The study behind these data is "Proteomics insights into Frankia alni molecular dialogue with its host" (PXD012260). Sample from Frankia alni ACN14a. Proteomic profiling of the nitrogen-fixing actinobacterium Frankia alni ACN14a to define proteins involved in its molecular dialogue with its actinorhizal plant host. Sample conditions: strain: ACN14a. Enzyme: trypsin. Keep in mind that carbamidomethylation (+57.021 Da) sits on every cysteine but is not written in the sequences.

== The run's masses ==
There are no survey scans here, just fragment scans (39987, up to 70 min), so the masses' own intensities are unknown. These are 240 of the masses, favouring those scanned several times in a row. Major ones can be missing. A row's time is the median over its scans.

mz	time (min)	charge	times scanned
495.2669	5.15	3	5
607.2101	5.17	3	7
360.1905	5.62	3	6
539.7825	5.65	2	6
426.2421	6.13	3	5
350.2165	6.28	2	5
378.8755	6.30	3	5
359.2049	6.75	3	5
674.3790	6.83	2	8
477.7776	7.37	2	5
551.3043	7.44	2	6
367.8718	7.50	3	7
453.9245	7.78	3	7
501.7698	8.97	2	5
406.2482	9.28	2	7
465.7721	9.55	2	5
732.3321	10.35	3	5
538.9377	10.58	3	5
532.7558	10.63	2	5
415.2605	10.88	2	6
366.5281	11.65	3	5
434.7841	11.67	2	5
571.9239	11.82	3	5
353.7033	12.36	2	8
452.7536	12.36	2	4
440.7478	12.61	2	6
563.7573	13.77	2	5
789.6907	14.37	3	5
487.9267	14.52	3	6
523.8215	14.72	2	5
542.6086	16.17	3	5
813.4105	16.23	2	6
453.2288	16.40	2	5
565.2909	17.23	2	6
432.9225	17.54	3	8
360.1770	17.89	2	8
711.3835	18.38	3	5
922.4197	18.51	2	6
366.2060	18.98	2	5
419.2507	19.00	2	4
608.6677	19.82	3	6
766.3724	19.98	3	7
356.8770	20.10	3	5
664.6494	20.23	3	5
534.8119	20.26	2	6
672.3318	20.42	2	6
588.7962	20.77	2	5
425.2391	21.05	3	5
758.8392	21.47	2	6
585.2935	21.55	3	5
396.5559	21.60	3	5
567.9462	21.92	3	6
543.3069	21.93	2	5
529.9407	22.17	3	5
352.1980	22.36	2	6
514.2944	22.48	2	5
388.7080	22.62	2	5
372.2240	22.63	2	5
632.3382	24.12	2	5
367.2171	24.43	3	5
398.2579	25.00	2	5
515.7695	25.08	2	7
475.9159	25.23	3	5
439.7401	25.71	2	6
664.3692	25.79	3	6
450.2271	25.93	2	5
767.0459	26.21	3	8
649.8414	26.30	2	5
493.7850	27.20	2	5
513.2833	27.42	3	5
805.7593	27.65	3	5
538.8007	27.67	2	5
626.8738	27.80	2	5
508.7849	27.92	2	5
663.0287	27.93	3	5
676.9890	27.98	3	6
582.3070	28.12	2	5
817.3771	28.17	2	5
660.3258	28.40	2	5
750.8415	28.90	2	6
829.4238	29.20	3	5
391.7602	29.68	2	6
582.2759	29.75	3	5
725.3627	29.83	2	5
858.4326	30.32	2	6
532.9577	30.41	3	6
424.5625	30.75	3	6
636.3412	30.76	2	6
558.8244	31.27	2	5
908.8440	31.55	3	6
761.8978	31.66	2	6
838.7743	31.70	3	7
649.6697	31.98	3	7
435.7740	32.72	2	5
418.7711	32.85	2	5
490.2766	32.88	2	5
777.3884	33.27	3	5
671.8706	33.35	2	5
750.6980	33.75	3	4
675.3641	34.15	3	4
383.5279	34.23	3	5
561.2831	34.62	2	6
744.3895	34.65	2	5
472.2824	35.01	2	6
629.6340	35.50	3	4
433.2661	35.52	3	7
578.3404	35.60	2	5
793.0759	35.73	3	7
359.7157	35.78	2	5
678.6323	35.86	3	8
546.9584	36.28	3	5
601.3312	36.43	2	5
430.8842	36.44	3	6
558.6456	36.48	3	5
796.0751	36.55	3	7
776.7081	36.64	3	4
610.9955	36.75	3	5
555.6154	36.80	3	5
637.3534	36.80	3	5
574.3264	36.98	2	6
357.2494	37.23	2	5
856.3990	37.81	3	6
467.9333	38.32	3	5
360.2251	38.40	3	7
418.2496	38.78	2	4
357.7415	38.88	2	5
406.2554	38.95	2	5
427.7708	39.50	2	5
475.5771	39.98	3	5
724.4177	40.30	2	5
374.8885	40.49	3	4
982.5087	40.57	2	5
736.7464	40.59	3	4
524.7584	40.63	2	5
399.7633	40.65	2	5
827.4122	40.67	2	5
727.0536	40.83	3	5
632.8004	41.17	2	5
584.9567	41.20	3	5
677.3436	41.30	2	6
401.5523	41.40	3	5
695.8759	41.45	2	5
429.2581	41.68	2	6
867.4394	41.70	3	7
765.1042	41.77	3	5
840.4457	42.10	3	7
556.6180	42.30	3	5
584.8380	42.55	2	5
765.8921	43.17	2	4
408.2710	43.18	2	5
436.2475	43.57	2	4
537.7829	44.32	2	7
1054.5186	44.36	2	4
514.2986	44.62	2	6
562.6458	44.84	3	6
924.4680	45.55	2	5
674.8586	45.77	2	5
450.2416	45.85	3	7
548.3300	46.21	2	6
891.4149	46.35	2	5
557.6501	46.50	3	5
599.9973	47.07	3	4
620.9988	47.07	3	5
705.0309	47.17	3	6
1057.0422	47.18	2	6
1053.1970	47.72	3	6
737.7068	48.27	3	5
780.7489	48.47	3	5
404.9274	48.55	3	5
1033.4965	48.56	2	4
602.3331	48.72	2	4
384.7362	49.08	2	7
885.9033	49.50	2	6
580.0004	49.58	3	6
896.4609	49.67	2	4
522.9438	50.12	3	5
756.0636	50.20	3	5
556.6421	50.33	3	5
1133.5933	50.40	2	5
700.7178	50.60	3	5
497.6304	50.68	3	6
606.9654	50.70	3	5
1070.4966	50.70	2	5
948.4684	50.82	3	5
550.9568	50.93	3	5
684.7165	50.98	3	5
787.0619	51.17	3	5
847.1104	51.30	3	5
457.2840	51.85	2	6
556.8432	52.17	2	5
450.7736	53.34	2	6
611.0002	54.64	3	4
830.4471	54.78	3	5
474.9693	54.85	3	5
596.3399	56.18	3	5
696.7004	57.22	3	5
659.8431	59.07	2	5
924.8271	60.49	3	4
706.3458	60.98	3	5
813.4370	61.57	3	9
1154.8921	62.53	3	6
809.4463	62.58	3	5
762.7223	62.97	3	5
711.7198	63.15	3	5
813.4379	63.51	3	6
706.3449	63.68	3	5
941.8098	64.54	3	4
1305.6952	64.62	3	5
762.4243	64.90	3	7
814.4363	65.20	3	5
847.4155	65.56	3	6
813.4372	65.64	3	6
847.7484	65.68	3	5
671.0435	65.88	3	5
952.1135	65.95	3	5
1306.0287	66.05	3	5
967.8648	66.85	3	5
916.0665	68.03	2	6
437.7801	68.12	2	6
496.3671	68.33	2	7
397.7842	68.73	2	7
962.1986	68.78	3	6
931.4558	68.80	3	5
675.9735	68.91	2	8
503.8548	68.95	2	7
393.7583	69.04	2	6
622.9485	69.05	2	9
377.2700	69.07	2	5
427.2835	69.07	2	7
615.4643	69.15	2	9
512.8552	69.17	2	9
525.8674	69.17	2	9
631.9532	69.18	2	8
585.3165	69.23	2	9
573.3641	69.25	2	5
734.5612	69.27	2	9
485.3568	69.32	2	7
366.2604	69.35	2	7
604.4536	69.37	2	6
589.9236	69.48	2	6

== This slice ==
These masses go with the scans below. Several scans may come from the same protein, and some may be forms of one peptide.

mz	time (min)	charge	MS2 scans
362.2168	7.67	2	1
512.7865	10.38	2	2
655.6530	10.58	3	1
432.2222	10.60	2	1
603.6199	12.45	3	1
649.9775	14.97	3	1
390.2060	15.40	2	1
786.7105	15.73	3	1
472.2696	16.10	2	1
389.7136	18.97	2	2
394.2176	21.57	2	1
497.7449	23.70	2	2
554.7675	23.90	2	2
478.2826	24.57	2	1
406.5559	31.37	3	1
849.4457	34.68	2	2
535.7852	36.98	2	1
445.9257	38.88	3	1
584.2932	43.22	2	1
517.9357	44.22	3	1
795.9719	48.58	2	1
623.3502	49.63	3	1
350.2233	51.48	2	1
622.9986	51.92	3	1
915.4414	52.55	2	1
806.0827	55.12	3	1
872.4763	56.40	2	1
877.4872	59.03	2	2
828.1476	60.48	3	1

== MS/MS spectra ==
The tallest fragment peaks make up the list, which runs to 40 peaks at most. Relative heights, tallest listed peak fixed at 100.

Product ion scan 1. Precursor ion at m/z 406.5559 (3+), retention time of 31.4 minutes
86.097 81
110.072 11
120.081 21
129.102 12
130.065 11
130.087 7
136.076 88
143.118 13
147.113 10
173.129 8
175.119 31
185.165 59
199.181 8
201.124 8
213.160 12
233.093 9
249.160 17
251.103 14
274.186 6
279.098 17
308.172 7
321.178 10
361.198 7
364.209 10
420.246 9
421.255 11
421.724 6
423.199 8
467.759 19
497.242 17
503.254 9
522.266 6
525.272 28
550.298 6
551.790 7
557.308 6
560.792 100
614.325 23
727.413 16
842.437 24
Best candidate: VLYDLGHVSSK (high, 99%)
Identified fragments: {"imm Y": 136.076, "imm L/I": 86.097, "a2": 185.165, "y8": 842.437, "y6": 614.325, "internal YD": 279.098, "y7": 727.413, "internal YD-CO": 251.103, "b2": 213.160, "y1-H2O": 129.102, "imm H": 110.072, "y1": 147.113, "y3": 321.178, "y7++": 364.209, "y9++": 503.254, "y4": 420.246, "internal DLGH": 423.199, "y1-NH3": 130.087, "internal LGH": 308.172, "y8++": 421.724, "y5": 557.308}

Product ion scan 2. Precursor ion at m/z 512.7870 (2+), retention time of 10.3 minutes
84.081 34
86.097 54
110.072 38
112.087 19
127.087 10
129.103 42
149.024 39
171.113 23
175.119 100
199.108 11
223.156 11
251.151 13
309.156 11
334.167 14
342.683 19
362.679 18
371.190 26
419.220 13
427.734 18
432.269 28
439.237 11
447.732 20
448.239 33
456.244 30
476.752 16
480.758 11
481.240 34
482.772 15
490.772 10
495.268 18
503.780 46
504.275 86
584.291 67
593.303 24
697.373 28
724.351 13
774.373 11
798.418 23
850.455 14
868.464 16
Best candidate: LGLGHDTRR (high, 99%)
Identified fragments: {"y1": 175.119, "precursor-NH3++": 504.275, "imm L/I": 86.097, "precursor-H2O++": 503.780, "imm H": 110.072, "y8++": 456.244, "y3": 432.269, "y6++": 371.190, "b6": 593.303, "b2": 171.113, "y8-NH3++": 447.732, "imm R-NH3": 112.087, "y5++": 342.683, "y7++": 427.734, "y6-NH3++": 362.679, "b8": 850.455, "y5-NH3++": 334.167, "y6-NH3": 724.351, "y7-NH3++": 419.220}

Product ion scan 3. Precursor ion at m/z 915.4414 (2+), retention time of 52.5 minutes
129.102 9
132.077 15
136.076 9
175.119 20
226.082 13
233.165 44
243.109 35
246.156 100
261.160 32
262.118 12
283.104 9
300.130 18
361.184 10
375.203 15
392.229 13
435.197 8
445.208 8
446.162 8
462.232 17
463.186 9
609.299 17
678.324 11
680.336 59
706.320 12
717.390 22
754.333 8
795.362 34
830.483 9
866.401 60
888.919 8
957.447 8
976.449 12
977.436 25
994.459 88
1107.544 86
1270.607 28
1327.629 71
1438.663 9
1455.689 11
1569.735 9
Best candidate: LFNQGYIQADAFTDAR (high, 99%)
Identified fragments: {"y2": 246.156, "y9": 994.459, "y10": 1107.544, "y12": 1327.629, "y8": 866.401, "y6": 680.336, "a2": 233.165, "internal NQ": 243.109, "y7": 795.362, "b2": 261.160, "y11": 1270.607, "y9-NH3": 977.436, "y1": 175.119, "internal NQG": 300.130, "y4": 462.232, "y5": 609.299, "b3": 375.203, "b6-NH3": 706.320, "internal FN": 262.118, "y9-H2O": 976.449, "y13": 1455.689, "y3": 361.184, "imm Y": 136.076, "y13-NH3": 1438.663, "y14": 1569.735, "y4-NH3": 445.208}

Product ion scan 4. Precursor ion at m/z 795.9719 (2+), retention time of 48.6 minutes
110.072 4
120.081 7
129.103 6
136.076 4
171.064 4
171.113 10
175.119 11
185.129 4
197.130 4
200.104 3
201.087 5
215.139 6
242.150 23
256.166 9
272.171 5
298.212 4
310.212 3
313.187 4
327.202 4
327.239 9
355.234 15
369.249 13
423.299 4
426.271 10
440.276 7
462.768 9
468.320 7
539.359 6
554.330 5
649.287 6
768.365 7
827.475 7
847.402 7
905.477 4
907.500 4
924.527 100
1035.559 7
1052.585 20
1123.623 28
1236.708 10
Best candidate: VAALLAQPPQALAATR (high, 99%)
Identified fragments: {"y9": 924.527, "y11": 1123.623, "b3": 242.150, "y10": 1052.585, "b4": 355.234, "internal AALL": 369.249, "y1": 175.119, "y12": 1236.708, "internal LLAQ": 426.271, "b2": 171.113, "internal AAL": 256.166, "a4": 327.239, "y9++": 462.768, "b5": 468.320, "y10-NH3": 1035.559, "y8": 827.475, "b6": 539.359, "internal LAQ": 313.187, "y9-NH3": 907.500, "internal AL": 185.129, "internal ALAA": 327.202, "internal ALL": 298.212, "internal AQ": 200.104}

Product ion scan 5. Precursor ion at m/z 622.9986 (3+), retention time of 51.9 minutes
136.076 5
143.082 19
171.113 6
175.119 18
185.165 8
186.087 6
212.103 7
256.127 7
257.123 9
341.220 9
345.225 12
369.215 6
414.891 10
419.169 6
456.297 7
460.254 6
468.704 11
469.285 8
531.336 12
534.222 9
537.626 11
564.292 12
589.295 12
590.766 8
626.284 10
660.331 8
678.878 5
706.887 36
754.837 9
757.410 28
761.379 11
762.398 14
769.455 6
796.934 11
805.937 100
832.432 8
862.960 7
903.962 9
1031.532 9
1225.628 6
Best candidate: AANPTGLPWAELDRVTR (fairly high, 90%)
Identified fragments: {"y14++": 805.937, "y12++": 706.887, "y13++": 757.410, "b2": 143.082, "y1": 175.119, "y4": 531.336, "y14+++": 537.626, "y14-H2O++": 796.934, "b3": 257.123, "internal PTG": 256.127, "internal NP": 212.103, "y15++": 862.960, "internal GL": 171.113, "y10-NH3": 1225.628, "internal PTGL": 369.215, "internal AN": 186.087}

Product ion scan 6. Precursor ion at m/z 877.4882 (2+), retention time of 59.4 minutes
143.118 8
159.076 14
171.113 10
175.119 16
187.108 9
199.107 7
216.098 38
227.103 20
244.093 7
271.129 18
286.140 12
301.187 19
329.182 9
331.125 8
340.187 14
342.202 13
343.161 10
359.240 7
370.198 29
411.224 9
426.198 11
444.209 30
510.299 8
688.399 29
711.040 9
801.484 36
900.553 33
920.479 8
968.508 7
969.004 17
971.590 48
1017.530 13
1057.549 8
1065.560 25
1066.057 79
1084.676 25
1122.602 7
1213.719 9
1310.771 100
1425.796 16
Best candidate: TGGLDPELAVISLEIAR (high, 99%)
Identified fragments: {"y12": 1310.771, "y9": 971.590, "b3": 216.098, "y7": 801.484, "y8": 900.553, "b5": 444.209, "y6": 688.399, "y10": 1084.676, "internal PE": 227.103, "a4": 301.187, "y1": 175.119, "y13": 1425.796, "internal PEL": 340.187, "b2": 159.076, "internal GLD": 286.140, "b5-H2O": 426.198, "internal GGLD": 343.161, "internal GL": 171.113, "y11": 1213.719, "internal PELA": 411.224, "b4": 329.182, "internal GL-CO": 143.118, "internal PE-CO": 199.107, "y3": 359.240}

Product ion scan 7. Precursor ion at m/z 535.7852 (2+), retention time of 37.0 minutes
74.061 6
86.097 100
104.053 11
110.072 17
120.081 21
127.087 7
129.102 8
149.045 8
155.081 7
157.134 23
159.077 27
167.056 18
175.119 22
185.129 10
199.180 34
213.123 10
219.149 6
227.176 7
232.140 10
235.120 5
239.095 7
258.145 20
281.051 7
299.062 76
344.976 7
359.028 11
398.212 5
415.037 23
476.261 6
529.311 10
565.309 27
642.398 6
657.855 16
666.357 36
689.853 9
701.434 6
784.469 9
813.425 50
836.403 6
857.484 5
Best candidate: TGVFTGAYVR (high, 99%)
Identified fragments: {"y7": 813.425, "y6": 666.357, "y5": 565.309, "b2": 159.077, "y1": 175.119, "imm F": 120.081, "b3": 258.145, "a1": 74.061, "y9-H2O++": 476.261, "y7-H2O++": 398.212}

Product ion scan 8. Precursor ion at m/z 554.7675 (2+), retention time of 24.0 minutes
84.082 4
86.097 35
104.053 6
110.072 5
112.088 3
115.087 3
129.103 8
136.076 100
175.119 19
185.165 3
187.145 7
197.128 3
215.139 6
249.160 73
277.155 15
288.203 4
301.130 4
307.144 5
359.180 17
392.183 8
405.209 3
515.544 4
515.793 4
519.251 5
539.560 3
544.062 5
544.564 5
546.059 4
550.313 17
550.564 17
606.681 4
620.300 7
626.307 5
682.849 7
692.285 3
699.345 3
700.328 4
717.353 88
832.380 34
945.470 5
Best candidate: YLDPTNTER (high, 99%)
Identified fragments: {"imm Y": 136.076, "y6": 717.353, "a2": 249.160, "imm L/I": 86.097, "y7": 832.380, "y1": 175.119, "y6++": 359.180, "b2": 277.155, "b3": 392.183, "y5": 620.300, "y4": 519.251, "y8": 945.470, "y6-NH3": 700.328, "y6-H2O": 699.345, "y3": 405.209, "imm R-NH3": 112.088}

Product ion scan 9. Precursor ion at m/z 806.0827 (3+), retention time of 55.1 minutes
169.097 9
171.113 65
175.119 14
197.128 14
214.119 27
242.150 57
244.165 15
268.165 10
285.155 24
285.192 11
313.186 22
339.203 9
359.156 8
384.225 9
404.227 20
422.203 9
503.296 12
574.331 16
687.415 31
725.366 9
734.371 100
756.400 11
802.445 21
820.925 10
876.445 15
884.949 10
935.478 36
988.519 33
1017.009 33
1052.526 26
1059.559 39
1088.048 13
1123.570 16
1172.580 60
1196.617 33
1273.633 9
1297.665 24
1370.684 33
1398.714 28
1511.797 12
Best candidate: VAAAAYTQELTTHAWDLAVATGR (high, 99%)
Identified fragments: {"b2": 171.113, "b3": 242.150, "y10": 1059.559, "y17++": 935.478, "y9": 988.519, "y18++": 1017.009, "y11": 1196.617, "y7": 687.415, "y13": 1398.714, "internal AAA": 214.119, "y19++": 1052.526, "y12": 1297.665, "internal AAAA": 285.155, "b4": 313.186, "y8": 802.445, "y4": 404.227, "y6": 574.331, "y21++": 1123.570, "y16-NH3++": 876.445, "y1": 175.119, "y20++": 1088.048, "y14": 1511.797, "y5": 503.296, "a4": 285.192, "y14++": 756.400, "y15++": 820.925, "y16++": 884.949, "b5": 384.225, "internal TQE": 359.156}

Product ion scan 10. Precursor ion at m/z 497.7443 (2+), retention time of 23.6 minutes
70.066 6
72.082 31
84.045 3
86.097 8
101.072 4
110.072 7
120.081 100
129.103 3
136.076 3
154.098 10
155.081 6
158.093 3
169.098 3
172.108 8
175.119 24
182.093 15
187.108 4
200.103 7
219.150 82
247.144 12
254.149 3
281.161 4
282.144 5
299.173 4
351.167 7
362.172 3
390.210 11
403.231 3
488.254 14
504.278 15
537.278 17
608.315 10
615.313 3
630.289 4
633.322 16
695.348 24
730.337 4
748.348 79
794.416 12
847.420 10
Best candidate: FVDETVER (high, 99%)
Identified fragments: {"imm F": 120.081, "a2": 219.150, "y6": 748.348, "imm V": 72.082, "y1": 175.119, "y5": 633.322, "y4": 504.278, "b2": 247.144, "y7": 847.420, "y6-H2O": 730.337, "y5-H2O": 615.313, "y3": 403.231, "imm E-H2O": 84.045, "y1-NH3": 158.093, "b3": 362.172}
Probably co-isolated: QAVSAFGSAR [z=2] - b2 200.103, b3 299.173, y4 390.210, y5 537.278, y6 608.315, y7 695.348, y8 794.416

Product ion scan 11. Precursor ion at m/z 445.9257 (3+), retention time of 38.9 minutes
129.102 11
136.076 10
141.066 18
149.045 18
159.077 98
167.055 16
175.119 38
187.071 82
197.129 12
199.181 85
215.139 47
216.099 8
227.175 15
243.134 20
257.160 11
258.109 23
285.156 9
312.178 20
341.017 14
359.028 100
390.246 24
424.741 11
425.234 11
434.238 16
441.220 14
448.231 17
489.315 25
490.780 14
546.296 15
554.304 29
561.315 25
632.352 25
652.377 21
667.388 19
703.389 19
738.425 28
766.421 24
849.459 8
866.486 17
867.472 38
Best candidate: LIELTNYVSKR (high, 99%)
Identified fragments: {"a2": 199.181, "y7": 867.472, "y1": 175.119, "y4": 489.315, "y6": 766.421, "y3": 390.246, "y5": 652.377, "y7++": 434.238, "y9-H2O++": 546.296, "b2": 227.175, "y8++": 490.780, "y7-H2O++": 425.234, "imm Y": 136.076, "y7-H2O": 849.459}
Probably co-isolated: DAAGGVQAIIEHR [z=3] - b2 187.071, b3 258.109, y2 312.178, y3 441.220, y4 554.304, y5 667.388, y6 738.425, y7 866.486

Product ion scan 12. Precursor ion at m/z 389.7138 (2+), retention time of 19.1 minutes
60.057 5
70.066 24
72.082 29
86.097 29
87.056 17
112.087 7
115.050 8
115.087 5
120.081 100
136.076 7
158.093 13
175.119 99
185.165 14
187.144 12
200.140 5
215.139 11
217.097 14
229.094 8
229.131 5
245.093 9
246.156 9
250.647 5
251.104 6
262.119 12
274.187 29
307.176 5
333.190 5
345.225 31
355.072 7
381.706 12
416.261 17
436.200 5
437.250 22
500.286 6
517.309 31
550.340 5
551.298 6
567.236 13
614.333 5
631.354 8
Best candidate: FNTAVAR (high, 99%)
Identified fragments: {"imm F": 120.081, "y1": 175.119, "y3": 345.225, "y5": 517.309, "imm V": 72.082, "y4": 416.261, "imm N": 87.056, "y1-NH3": 158.093, "b2": 262.119, "b2-NH3": 245.093, "y2": 246.156, "y6": 631.354, "imm R-NH3": 112.087, "y5-NH3": 500.286, "y2-NH3": 229.131, "y6-H2O++": 307.176, "y5-NH3++": 250.647}

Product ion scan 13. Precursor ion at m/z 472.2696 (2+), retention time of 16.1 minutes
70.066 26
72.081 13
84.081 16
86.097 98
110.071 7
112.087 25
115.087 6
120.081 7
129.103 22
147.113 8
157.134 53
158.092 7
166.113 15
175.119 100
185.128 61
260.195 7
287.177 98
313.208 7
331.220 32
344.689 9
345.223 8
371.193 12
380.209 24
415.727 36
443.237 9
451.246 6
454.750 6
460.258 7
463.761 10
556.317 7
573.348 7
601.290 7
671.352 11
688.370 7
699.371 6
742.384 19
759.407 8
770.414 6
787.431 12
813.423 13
Best candidate: LAADIERR (high, 99%)
Identified fragments: {"y1": 175.119, "y4++": 287.177, "imm L/I": 86.097, "b2": 185.128, "a2": 157.134, "y7++": 415.727, "y2": 331.220, "imm R-NH3": 112.087, "y6++": 380.209, "y6-NH3": 742.384, "y7-NH3": 813.423, "b4": 371.193, "y5-NH3": 671.352, "precursor-NH3++": 463.761, "y3-NH3": 443.237, "y5++": 344.689, "y6": 759.407, "y4": 573.348, "y2-H2O": 313.208, "y1-NH3": 158.092, "y4-NH3": 556.317, "y3": 460.258, "y5": 688.370}

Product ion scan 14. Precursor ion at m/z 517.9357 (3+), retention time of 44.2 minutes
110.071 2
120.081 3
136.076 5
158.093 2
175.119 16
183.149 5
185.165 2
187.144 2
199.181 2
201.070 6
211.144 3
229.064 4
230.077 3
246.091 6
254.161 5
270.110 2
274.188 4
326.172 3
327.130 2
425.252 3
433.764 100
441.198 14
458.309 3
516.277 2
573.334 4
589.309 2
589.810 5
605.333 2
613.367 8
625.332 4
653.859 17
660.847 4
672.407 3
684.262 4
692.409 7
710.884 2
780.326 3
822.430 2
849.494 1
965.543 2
Best candidate: MNPLDDPRPLLDR (high, 99%)
Identified fragments: {"y7++": 433.764, "y11++": 653.859, "y1": 175.119, "internal PLDD": 441.198, "y5": 613.367, "internal PRPLLD": 692.409, "b2": 246.091, "internal PL-CO": 183.149, "internal PR": 254.161, "b2-NH3": 229.064, "y7-NH3++": 425.252, "internal PL": 211.144, "internal PLD": 326.172, "y10++": 605.333, "y12++": 710.884, "y1-NH3": 158.093, "y7-NH3": 849.494}
Probably co-isolated: AAGHDAEQVVDALVR [z=3] - y2 274.188, y4 458.309, y5 573.334, y6 672.407, b8 780.326

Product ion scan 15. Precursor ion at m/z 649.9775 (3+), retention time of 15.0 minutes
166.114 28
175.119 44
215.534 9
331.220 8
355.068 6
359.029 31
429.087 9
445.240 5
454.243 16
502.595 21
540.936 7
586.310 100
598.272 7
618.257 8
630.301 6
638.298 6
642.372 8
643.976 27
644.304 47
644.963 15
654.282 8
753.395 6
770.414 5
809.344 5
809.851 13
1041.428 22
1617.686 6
Best candidate: [Gln->pyro-Glu]-QTDDGRFTHHGAPVDRR (fairly high, 90%)
Identified fragments: {"precursor-NH3+++": 644.304, "y1": 175.119, "y2++": 166.114, "precursor-H2O+++": 643.976, "b9": 1041.428, "y8++": 454.243, "b11++": 618.257, "y5": 642.372, "y2": 331.220, "y14+++": 540.936, "y13++": 753.395, "b15": 1617.686, "y7": 770.414, "b15++": 809.344, "y8-H2O++": 445.240}

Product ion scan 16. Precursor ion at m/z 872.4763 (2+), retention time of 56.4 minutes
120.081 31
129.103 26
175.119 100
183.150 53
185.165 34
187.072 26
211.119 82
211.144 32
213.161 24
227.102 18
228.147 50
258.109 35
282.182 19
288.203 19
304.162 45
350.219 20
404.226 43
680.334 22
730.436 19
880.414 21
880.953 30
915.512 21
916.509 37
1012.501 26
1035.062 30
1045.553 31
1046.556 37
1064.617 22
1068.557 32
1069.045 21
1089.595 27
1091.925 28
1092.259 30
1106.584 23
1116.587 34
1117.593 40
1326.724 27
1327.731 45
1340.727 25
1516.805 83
Best candidate: ARPIAELIAEFEAGTR (fairly high, 90%)
Identified fragments: {"y1": 175.119, "y14": 1516.805, "b2-NH3": 211.119, "b2": 228.147, "y4": 404.226, "internal EAG": 258.109, "imm F": 120.081, "b12": 1340.727, "y10": 1106.584, "y6": 680.334, "b10": 1064.617, "y8": 880.414, "internal PIA": 282.182}

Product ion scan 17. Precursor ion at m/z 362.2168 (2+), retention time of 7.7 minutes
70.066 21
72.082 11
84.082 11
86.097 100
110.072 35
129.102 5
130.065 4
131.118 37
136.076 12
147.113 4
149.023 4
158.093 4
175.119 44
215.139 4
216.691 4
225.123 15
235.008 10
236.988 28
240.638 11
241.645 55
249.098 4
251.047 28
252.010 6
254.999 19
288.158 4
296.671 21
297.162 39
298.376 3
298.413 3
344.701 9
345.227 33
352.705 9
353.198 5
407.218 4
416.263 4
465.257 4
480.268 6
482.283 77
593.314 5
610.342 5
Best candidate: LAGHLGR (fairly high, 85%) / none of these (very low, 15%)
Identified fragments: {"imm L/I": 86.097, "y4": 482.283, "y4++": 241.645, "y1": 175.119, "y6-NH3++": 297.162, "imm H": 110.072, "y3": 345.227, "y6-NH3": 593.314, "y6": 610.342, "y1-NH3": 158.093, "y4-NH3": 465.257}

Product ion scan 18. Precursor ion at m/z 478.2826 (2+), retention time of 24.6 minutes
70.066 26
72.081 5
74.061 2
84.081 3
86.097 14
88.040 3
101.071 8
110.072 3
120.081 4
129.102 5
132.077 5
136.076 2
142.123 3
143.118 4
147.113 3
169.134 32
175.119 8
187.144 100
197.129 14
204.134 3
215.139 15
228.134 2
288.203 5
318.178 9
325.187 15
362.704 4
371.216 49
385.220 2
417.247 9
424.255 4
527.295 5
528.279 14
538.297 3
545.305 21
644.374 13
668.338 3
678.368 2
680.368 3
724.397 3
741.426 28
Best candidate: TIPVQVNGK (high, 99%)
Identified fragments: {"a2": 187.144, "y7++": 371.216, "y7": 741.426, "imm P": 70.066, "y5": 545.305, "internal PVQ": 325.187, "b2": 215.139, "b2-H2O": 197.129, "imm L/I": 86.097, "y5-NH3": 528.279, "y6": 644.374, "y4": 417.247, "y3": 318.178, "imm Q": 101.071, "imm V": 72.081, "y1-H2O": 129.102, "internal PVQV": 424.255, "y7-NH3++": 362.704, "y1": 147.113, "y2": 204.134, "imm K-NH3": 84.081, "y7-NH3": 724.397, "internal PVQVN": 538.297, "a1": 74.061, "internal VQ": 228.134}

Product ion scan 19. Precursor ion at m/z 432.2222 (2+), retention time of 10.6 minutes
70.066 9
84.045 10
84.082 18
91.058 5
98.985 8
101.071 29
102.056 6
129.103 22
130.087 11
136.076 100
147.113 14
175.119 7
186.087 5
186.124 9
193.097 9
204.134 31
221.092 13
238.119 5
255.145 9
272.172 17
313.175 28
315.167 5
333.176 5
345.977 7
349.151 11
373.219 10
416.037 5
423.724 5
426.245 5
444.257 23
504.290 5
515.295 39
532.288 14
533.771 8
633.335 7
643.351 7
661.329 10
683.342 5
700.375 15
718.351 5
Best candidate: YGQAATPR (high, 99%)
Identified fragments: {"imm Y": 136.076, "y5": 515.295, "imm Q": 101.071, "y6-H2O++": 313.175, "y4": 444.257, "y2": 272.172, "y7": 700.375, "b2": 221.092, "b3": 349.151, "imm Q-NH3": 84.045, "y3": 373.219, "y2-NH3": 255.145, "a2": 193.097, "imm P": 70.066, "y1": 175.119, "y6": 643.351, "internal GQ": 186.087, "y7-NH3": 683.342, "y4-H2O": 426.245}
Probably co-isolated: RVFEEGK [z=2] - y1 147.113, y2 204.134, y3 333.176, b4 532.288, b5 661.329, b6 718.351

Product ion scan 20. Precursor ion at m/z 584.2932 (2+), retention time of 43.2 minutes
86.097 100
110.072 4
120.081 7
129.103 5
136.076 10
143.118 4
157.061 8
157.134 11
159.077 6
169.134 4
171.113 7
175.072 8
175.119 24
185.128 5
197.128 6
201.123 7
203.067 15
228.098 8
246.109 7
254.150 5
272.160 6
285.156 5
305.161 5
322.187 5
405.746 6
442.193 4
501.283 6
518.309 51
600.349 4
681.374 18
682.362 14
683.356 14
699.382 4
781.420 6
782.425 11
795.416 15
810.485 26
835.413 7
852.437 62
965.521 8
Best candidate: SDIGNYPVFR (high, 99%)
Identified fragments: {"imm L/I": 86.097, "y7": 852.437, "y4": 518.309, "y1": 175.119, "y5": 681.374, "b2": 203.067, "y6": 795.416, "imm Y": 136.076, "a2": 175.072, "y8": 965.521, "y7-NH3": 835.413, "internal IG": 171.113, "imm F": 120.081, "y4-NH3": 501.283, "internal PV": 197.128, "y2": 322.187, "internal IGN": 285.156, "y2-NH3": 305.161, "internal PV-CO": 169.134, "internal IG-CO": 143.118}

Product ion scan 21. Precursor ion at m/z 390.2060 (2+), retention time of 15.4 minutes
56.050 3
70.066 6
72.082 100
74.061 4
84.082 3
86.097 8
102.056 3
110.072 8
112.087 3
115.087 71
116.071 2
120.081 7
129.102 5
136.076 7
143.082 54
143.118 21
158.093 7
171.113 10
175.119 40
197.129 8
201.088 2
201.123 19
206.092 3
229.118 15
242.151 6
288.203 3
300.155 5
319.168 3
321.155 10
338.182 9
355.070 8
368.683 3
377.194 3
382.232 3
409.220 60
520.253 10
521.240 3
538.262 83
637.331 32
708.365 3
Best candidate: AAVEAYR (high, 99%)
Identified fragments: {"imm V": 72.082, "y4": 538.262, "a2": 115.087, "y3": 409.220, "b2": 143.082, "y1": 175.119, "y5": 637.331, "internal AV-CO": 143.118, "internal VE-CO": 201.123, "internal VE": 229.118, "y2-NH3": 321.155, "internal AV": 171.113, "y4-H2O": 520.253, "y2": 338.182, "imm Y": 136.076, "y1-NH3": 158.093, "b3": 242.151, "internal AVE": 300.155, "imm E": 102.056, "imm R-NH3": 112.087, "y5++": 319.168, "y4-NH3": 521.240, "y6": 708.365, "internal EA": 201.088}

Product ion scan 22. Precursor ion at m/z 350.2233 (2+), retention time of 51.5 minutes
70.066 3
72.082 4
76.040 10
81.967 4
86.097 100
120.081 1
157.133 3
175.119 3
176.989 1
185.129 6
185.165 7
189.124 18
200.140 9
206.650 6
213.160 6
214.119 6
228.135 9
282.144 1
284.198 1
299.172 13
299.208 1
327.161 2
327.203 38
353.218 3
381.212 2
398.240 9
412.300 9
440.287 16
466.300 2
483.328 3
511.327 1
Best candidate: IVNIALG (high, 99%)
Identified fragments: {"imm L/I": 86.097, "b3": 327.203, "y2": 189.124, "b4": 440.287, "internal NIA": 299.172, "y1": 76.040, "internal VNIA": 398.240, "internal NI": 228.135, "internal NI-CO": 200.140, "a2": 185.165, "internal VN": 214.119, "b2": 213.160, "internal IA": 185.129, "imm V": 72.082, "internal IA-CO": 157.133, "a5": 483.328, "a3": 299.208, "b5": 511.327}

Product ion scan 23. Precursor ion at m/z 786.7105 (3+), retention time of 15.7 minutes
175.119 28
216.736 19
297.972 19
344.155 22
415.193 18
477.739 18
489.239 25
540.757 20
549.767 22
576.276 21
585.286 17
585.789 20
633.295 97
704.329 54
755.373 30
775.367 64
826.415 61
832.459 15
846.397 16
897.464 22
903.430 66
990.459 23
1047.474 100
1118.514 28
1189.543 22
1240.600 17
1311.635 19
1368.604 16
Best candidate: RAVGDQGAAAGSGAAAGSGAAAGSGAADR (high, 99%)
Identified fragments: {"y13": 1047.474, "y7": 633.295, "y11": 903.430, "y9": 775.367, "b9": 826.415, "y8": 704.329, "b8": 755.373, "y14": 1118.514, "y1": 175.119, "y5": 489.239, "y12": 990.459, "y15": 1189.543, "b10": 897.464, "y3-NH3": 344.155, "b13++": 549.767, "y6": 576.276, "b14++ iso1": 585.789, "b13-H2O++": 540.757, "b16": 1311.635, "y4-NH3": 415.193, "b11++": 477.739, "b14++": 585.286, "b15": 1240.600, "y10": 846.397}

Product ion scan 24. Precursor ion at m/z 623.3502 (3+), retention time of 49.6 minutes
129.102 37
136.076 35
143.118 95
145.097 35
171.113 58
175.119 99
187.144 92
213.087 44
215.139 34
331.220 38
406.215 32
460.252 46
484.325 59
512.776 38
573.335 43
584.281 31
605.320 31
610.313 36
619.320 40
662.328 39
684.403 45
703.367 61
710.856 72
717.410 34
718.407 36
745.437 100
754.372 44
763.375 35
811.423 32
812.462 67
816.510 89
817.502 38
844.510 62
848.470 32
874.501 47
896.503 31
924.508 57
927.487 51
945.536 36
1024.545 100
Best candidate: VRFTLQVPDGAAEPVIR (fairly high, 90%)
Identified fragments: {"b6": 745.437, "y10": 1024.545, "y1": 175.119, "a7": 816.510, "y8": 812.462, "b7": 844.510, "y4": 484.325, "y9": 927.487, "y6": 684.403, "y10++": 512.776}

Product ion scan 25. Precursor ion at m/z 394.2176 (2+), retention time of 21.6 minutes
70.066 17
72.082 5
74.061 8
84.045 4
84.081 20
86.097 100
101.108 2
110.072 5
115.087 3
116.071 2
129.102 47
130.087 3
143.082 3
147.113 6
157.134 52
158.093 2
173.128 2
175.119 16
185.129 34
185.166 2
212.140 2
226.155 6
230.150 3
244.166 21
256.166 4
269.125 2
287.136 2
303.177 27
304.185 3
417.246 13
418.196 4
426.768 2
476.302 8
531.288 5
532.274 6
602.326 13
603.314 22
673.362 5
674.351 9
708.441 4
Compared with scan 13, the neutral mass is about 156.10 Da lighter. The peaks in common include that scan's b2 and y1. Moved by the same mass: scan 13's y4 to 417.246 (y3 here), y5 to 532.274 (y4 here), y6 to 603.314 (y5 here).
Best candidate: LAADIER (high, 99%)
Identified fragments: {"imm L/I": 86.097, "a2": 157.134, "b2": 185.129, "y5": 603.314, "y1": 175.119, "y3": 417.246, "y6": 674.351, "y4": 532.274, "imm E-H2O": 84.045, "b3": 256.166, "internal AA-CO": 115.087, "internal AA": 143.082, "y1-NH3": 158.093, "y2-NH3": 287.136}

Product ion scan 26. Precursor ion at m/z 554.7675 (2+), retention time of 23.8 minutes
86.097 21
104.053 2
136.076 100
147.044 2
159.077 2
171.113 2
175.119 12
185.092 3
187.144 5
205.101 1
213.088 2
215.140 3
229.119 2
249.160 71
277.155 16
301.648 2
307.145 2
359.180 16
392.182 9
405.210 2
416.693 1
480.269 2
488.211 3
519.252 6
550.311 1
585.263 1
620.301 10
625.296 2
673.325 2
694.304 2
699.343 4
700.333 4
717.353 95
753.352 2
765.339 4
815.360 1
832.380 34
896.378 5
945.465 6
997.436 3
The same precursor as scan 8 and at about the same time. Recurring here: scan 8's y1, y3, y4, y5, y6, y6++, y7 and y8.
Best candidate: YLDPTNTER (high, 99%)
Identified fragments: {"imm Y": 136.076, "y6": 717.353, "a2": 249.160, "y7": 832.380, "imm L/I": 86.097, "b2": 277.155, "y6++": 359.180, "y1": 175.119, "y5": 620.301, "b3": 392.182, "y4": 519.252, "y8": 945.465, "y6-H2O": 699.343, "y6-NH3": 700.333, "internal DP-CO": 185.092, "y3": 405.210, "y5-H2O++": 301.648, "internal LD": 229.119, "internal DP": 213.088, "y7++": 416.693, "y7-NH3": 815.360}

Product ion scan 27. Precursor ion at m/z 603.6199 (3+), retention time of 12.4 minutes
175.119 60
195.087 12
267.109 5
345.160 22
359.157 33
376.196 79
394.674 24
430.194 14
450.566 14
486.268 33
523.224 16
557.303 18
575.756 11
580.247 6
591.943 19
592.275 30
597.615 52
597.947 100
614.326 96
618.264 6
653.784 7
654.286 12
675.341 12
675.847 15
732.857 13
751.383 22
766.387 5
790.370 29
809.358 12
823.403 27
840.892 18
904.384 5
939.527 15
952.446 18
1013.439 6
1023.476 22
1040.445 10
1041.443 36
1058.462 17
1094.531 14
Best candidate: QTDDGRFTHHGAPVDR (high, 99%)
Identified fragments: {"precursor-NH3+++": 597.947, "y6": 614.326, "y7++": 376.196, "y1": 175.119, "precursor-H2O+++": 597.615, "b9-NH3": 1041.443, "y4": 486.268, "y14++": 790.370, "y7": 751.383, "y15++": 840.892, "y5": 557.303, "b9": 1058.462, "y12++ iso1": 675.847, "y13++": 732.857, "b15-NH3++": 809.358, "y12++": 675.341, "internal HG": 195.087, "b9-H2O": 1040.445, "b12-NH3++": 653.784, "b11-NH3++": 618.264, "b8-NH3": 904.384}
Probably co-isolated: HEQGAGHAAEGYAQATGR [z=3] - b2 267.109, b5 523.224, b6 580.247, y7 766.387, y8 823.403, y9 952.446

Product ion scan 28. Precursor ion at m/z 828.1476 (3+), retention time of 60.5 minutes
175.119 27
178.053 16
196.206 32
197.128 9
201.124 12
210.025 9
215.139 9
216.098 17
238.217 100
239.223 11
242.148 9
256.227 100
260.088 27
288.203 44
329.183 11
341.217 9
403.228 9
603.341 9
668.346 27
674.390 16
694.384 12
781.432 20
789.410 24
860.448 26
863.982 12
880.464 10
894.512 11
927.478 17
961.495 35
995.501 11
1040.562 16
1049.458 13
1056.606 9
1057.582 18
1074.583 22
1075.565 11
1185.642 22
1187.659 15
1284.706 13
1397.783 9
Best candidate: no confident match

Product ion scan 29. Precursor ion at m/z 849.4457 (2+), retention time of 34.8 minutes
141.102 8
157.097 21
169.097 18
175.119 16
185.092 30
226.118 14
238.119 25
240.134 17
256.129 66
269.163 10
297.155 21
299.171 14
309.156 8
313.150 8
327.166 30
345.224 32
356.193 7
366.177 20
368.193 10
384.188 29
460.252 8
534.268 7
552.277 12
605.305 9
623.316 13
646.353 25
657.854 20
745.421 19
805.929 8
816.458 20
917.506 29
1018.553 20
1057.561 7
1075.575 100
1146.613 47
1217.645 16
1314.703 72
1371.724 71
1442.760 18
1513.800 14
Best candidate: SPAAGPAAGTTAVSVDAVR (high, 99%)
Identified fragments: {"y11": 1075.575, "y14": 1314.703, "y15": 1371.724, "b3": 256.129, "y12": 1146.613, "y3": 345.224, "b4": 327.166, "b2": 185.092, "b5": 384.188, "y9": 917.506, "y6": 646.353, "b3-H2O": 238.119, "a2": 157.097, "internal PAAG": 297.155, "b5-H2O": 366.177, "y14++": 657.854, "y10": 1018.553, "y8": 816.458, "y7": 745.421, "y16": 1442.760, "internal PA": 169.097, "internal PAA": 240.134, "y13": 1217.645, "y1": 175.119, "y17": 1513.800, "internal AGP": 226.118, "a4": 299.171, "b8": 623.316, "b7": 552.277, "b8-H2O": 605.305, "y18++": 805.929, "b4-H2O": 309.156, "internal PA-CO": 141.102, "y4": 460.252, "b7-H2O": 534.268, "a5": 356.193, "y11-H2O": 1057.561}

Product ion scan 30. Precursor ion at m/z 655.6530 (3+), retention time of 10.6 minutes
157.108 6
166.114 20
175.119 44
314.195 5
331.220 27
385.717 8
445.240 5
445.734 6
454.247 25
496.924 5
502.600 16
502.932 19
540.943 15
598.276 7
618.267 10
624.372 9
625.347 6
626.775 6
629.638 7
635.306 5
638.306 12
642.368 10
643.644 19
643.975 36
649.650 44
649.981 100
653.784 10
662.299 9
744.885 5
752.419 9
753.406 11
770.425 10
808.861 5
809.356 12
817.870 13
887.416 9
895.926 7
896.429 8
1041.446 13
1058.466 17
Compared with scan 15, the neutral mass is about 17.03 Da heavier. Shared peaks include scan 15's y1, y2, y2++, y5, y7, y8++ and y14+++. Moved by the same mass, divided by the ion's charge: that scan's b9 to 1058.466, b11++ to 626.775, b15++ to 817.870.
Best candidate: QTDDGRFTHHGAPVDRR (fairly high, 90%)
Identified fragments: {"precursor-NH3+++": 649.981, "y1": 175.119, "precursor-H2O+++": 649.650, "y2": 331.220, "y8++": 454.247, "y2++": 166.114, "b9": 1058.466, "y14+++": 540.943, "b15++": 817.870, "b9-NH3": 1041.446, "b15-NH3++": 809.356, "y5": 642.368, "b11-NH3++": 618.267, "b12-NH3++": 653.784, "y7": 770.425, "b12++": 662.299, "y7-H2O": 752.419, "b16++ iso1": 896.429, "y7++": 385.717, "b16++": 895.926, "y8-NH3++": 445.734, "b11++": 626.775, "y1-H2O": 157.108, "y5-NH3": 625.347, "y2-NH3": 314.195, "b15-H2O++": 808.861, "y13-NH3++": 744.885, "y8-H2O++": 445.240}

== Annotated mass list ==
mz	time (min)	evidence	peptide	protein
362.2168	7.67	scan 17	LAGHLGR	Mycothiol-dependent maleylpyruvate isomerase metal-binding domain-containing protein (Q0REC3)
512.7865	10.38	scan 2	LGLGHDTRR	leuS
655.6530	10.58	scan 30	QTDDGRFTHHGAPVDRR	leuS
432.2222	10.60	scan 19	YGQAATPR	leuS
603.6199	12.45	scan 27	QTDDGRFTHHGAPVDR	leuS
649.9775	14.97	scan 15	[Gln->pyro-Glu]-QTDDGRFTHHGAPVDRR	leuS
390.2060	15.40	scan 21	AAVEAYR	leuS
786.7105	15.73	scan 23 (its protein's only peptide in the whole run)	RAVGDQGAAAGSGAAAGSGAAAGSGAADR	Uncharacterized protein (Q0RNC0) (rests on one peptide)
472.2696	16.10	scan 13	LAADIERR	leuS
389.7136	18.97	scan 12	FNTAVAR	leuS
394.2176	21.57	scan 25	LAADIER	leuS
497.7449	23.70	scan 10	FVDETVER	leuS
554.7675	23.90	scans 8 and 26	YLDPTNTER	leuS
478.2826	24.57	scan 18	TIPVQVNGK	leuS
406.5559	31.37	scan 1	VLYDLGHVSSK	leuS
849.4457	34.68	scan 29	SPAAGPAAGTTAVSVDAVR	leuS
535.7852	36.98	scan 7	TGVFTGAYVR	leuS
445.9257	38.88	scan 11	LIELTNYVSKR	leuS
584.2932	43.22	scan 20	SDIGNYPVFR	leuS
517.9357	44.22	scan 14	MNPLDDPRPLLDR	Mycothiol-dependent maleylpyruvate isomerase metal-binding domain-containing protein (Q0REC3)
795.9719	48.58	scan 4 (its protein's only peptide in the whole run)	VAALLAQPPQALAATR	Enoyl-CoA hydratase/isomerase (Q0RHI5) (rests on one peptide)
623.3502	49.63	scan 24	VRFTLQVPDGAAEPVIR	leuS
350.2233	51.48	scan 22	IVNIALG	leuS
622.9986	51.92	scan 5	AANPTGLPWAELDRVTR	leuS
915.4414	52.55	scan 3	LFNQGYIQADAFTDAR	leuS
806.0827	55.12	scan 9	VAAAAYTQELTTHAWDLAVATGR	Mycothiol-dependent maleylpyruvate isomerase metal-binding domain-containing protein (Q0REC3)
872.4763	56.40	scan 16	ARPIAELIAEFEAGTR	leuS
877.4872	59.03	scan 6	TGGLDPELAVISLEIAR	Mycothiol-dependent maleylpyruvate isomerase metal-binding domain-containing protein (Q0REC3)
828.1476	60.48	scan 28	no label	-

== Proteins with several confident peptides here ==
- Scans 1, 2, 3, 5, 7, 8, 10, 11, 12, 13, 15, 16, 18, 19, 20, 21, 22, 24, 25, 26, 27, 29 and 30: 21 peptides of Leucine--tRNA ligase (leuS, Q0RCJ1). These scans cover residues 60-67, 181-189, 221-272, 310-319, 469-475, 493-502, 723-739, 777-787, 793-808, 819-835, 935-960, 1010-1035 and 1063-1069 of its 1069 residues.
- Scans 6, 9, 14 and 17: 4 peptides of Mycothiol-dependent maleylpyruvate isomerase metal-binding domain-containing protein (FRAAL5554, Q0REC3). These scans cover residues 1-13, 115-154 and 183-189 of its 192 residues.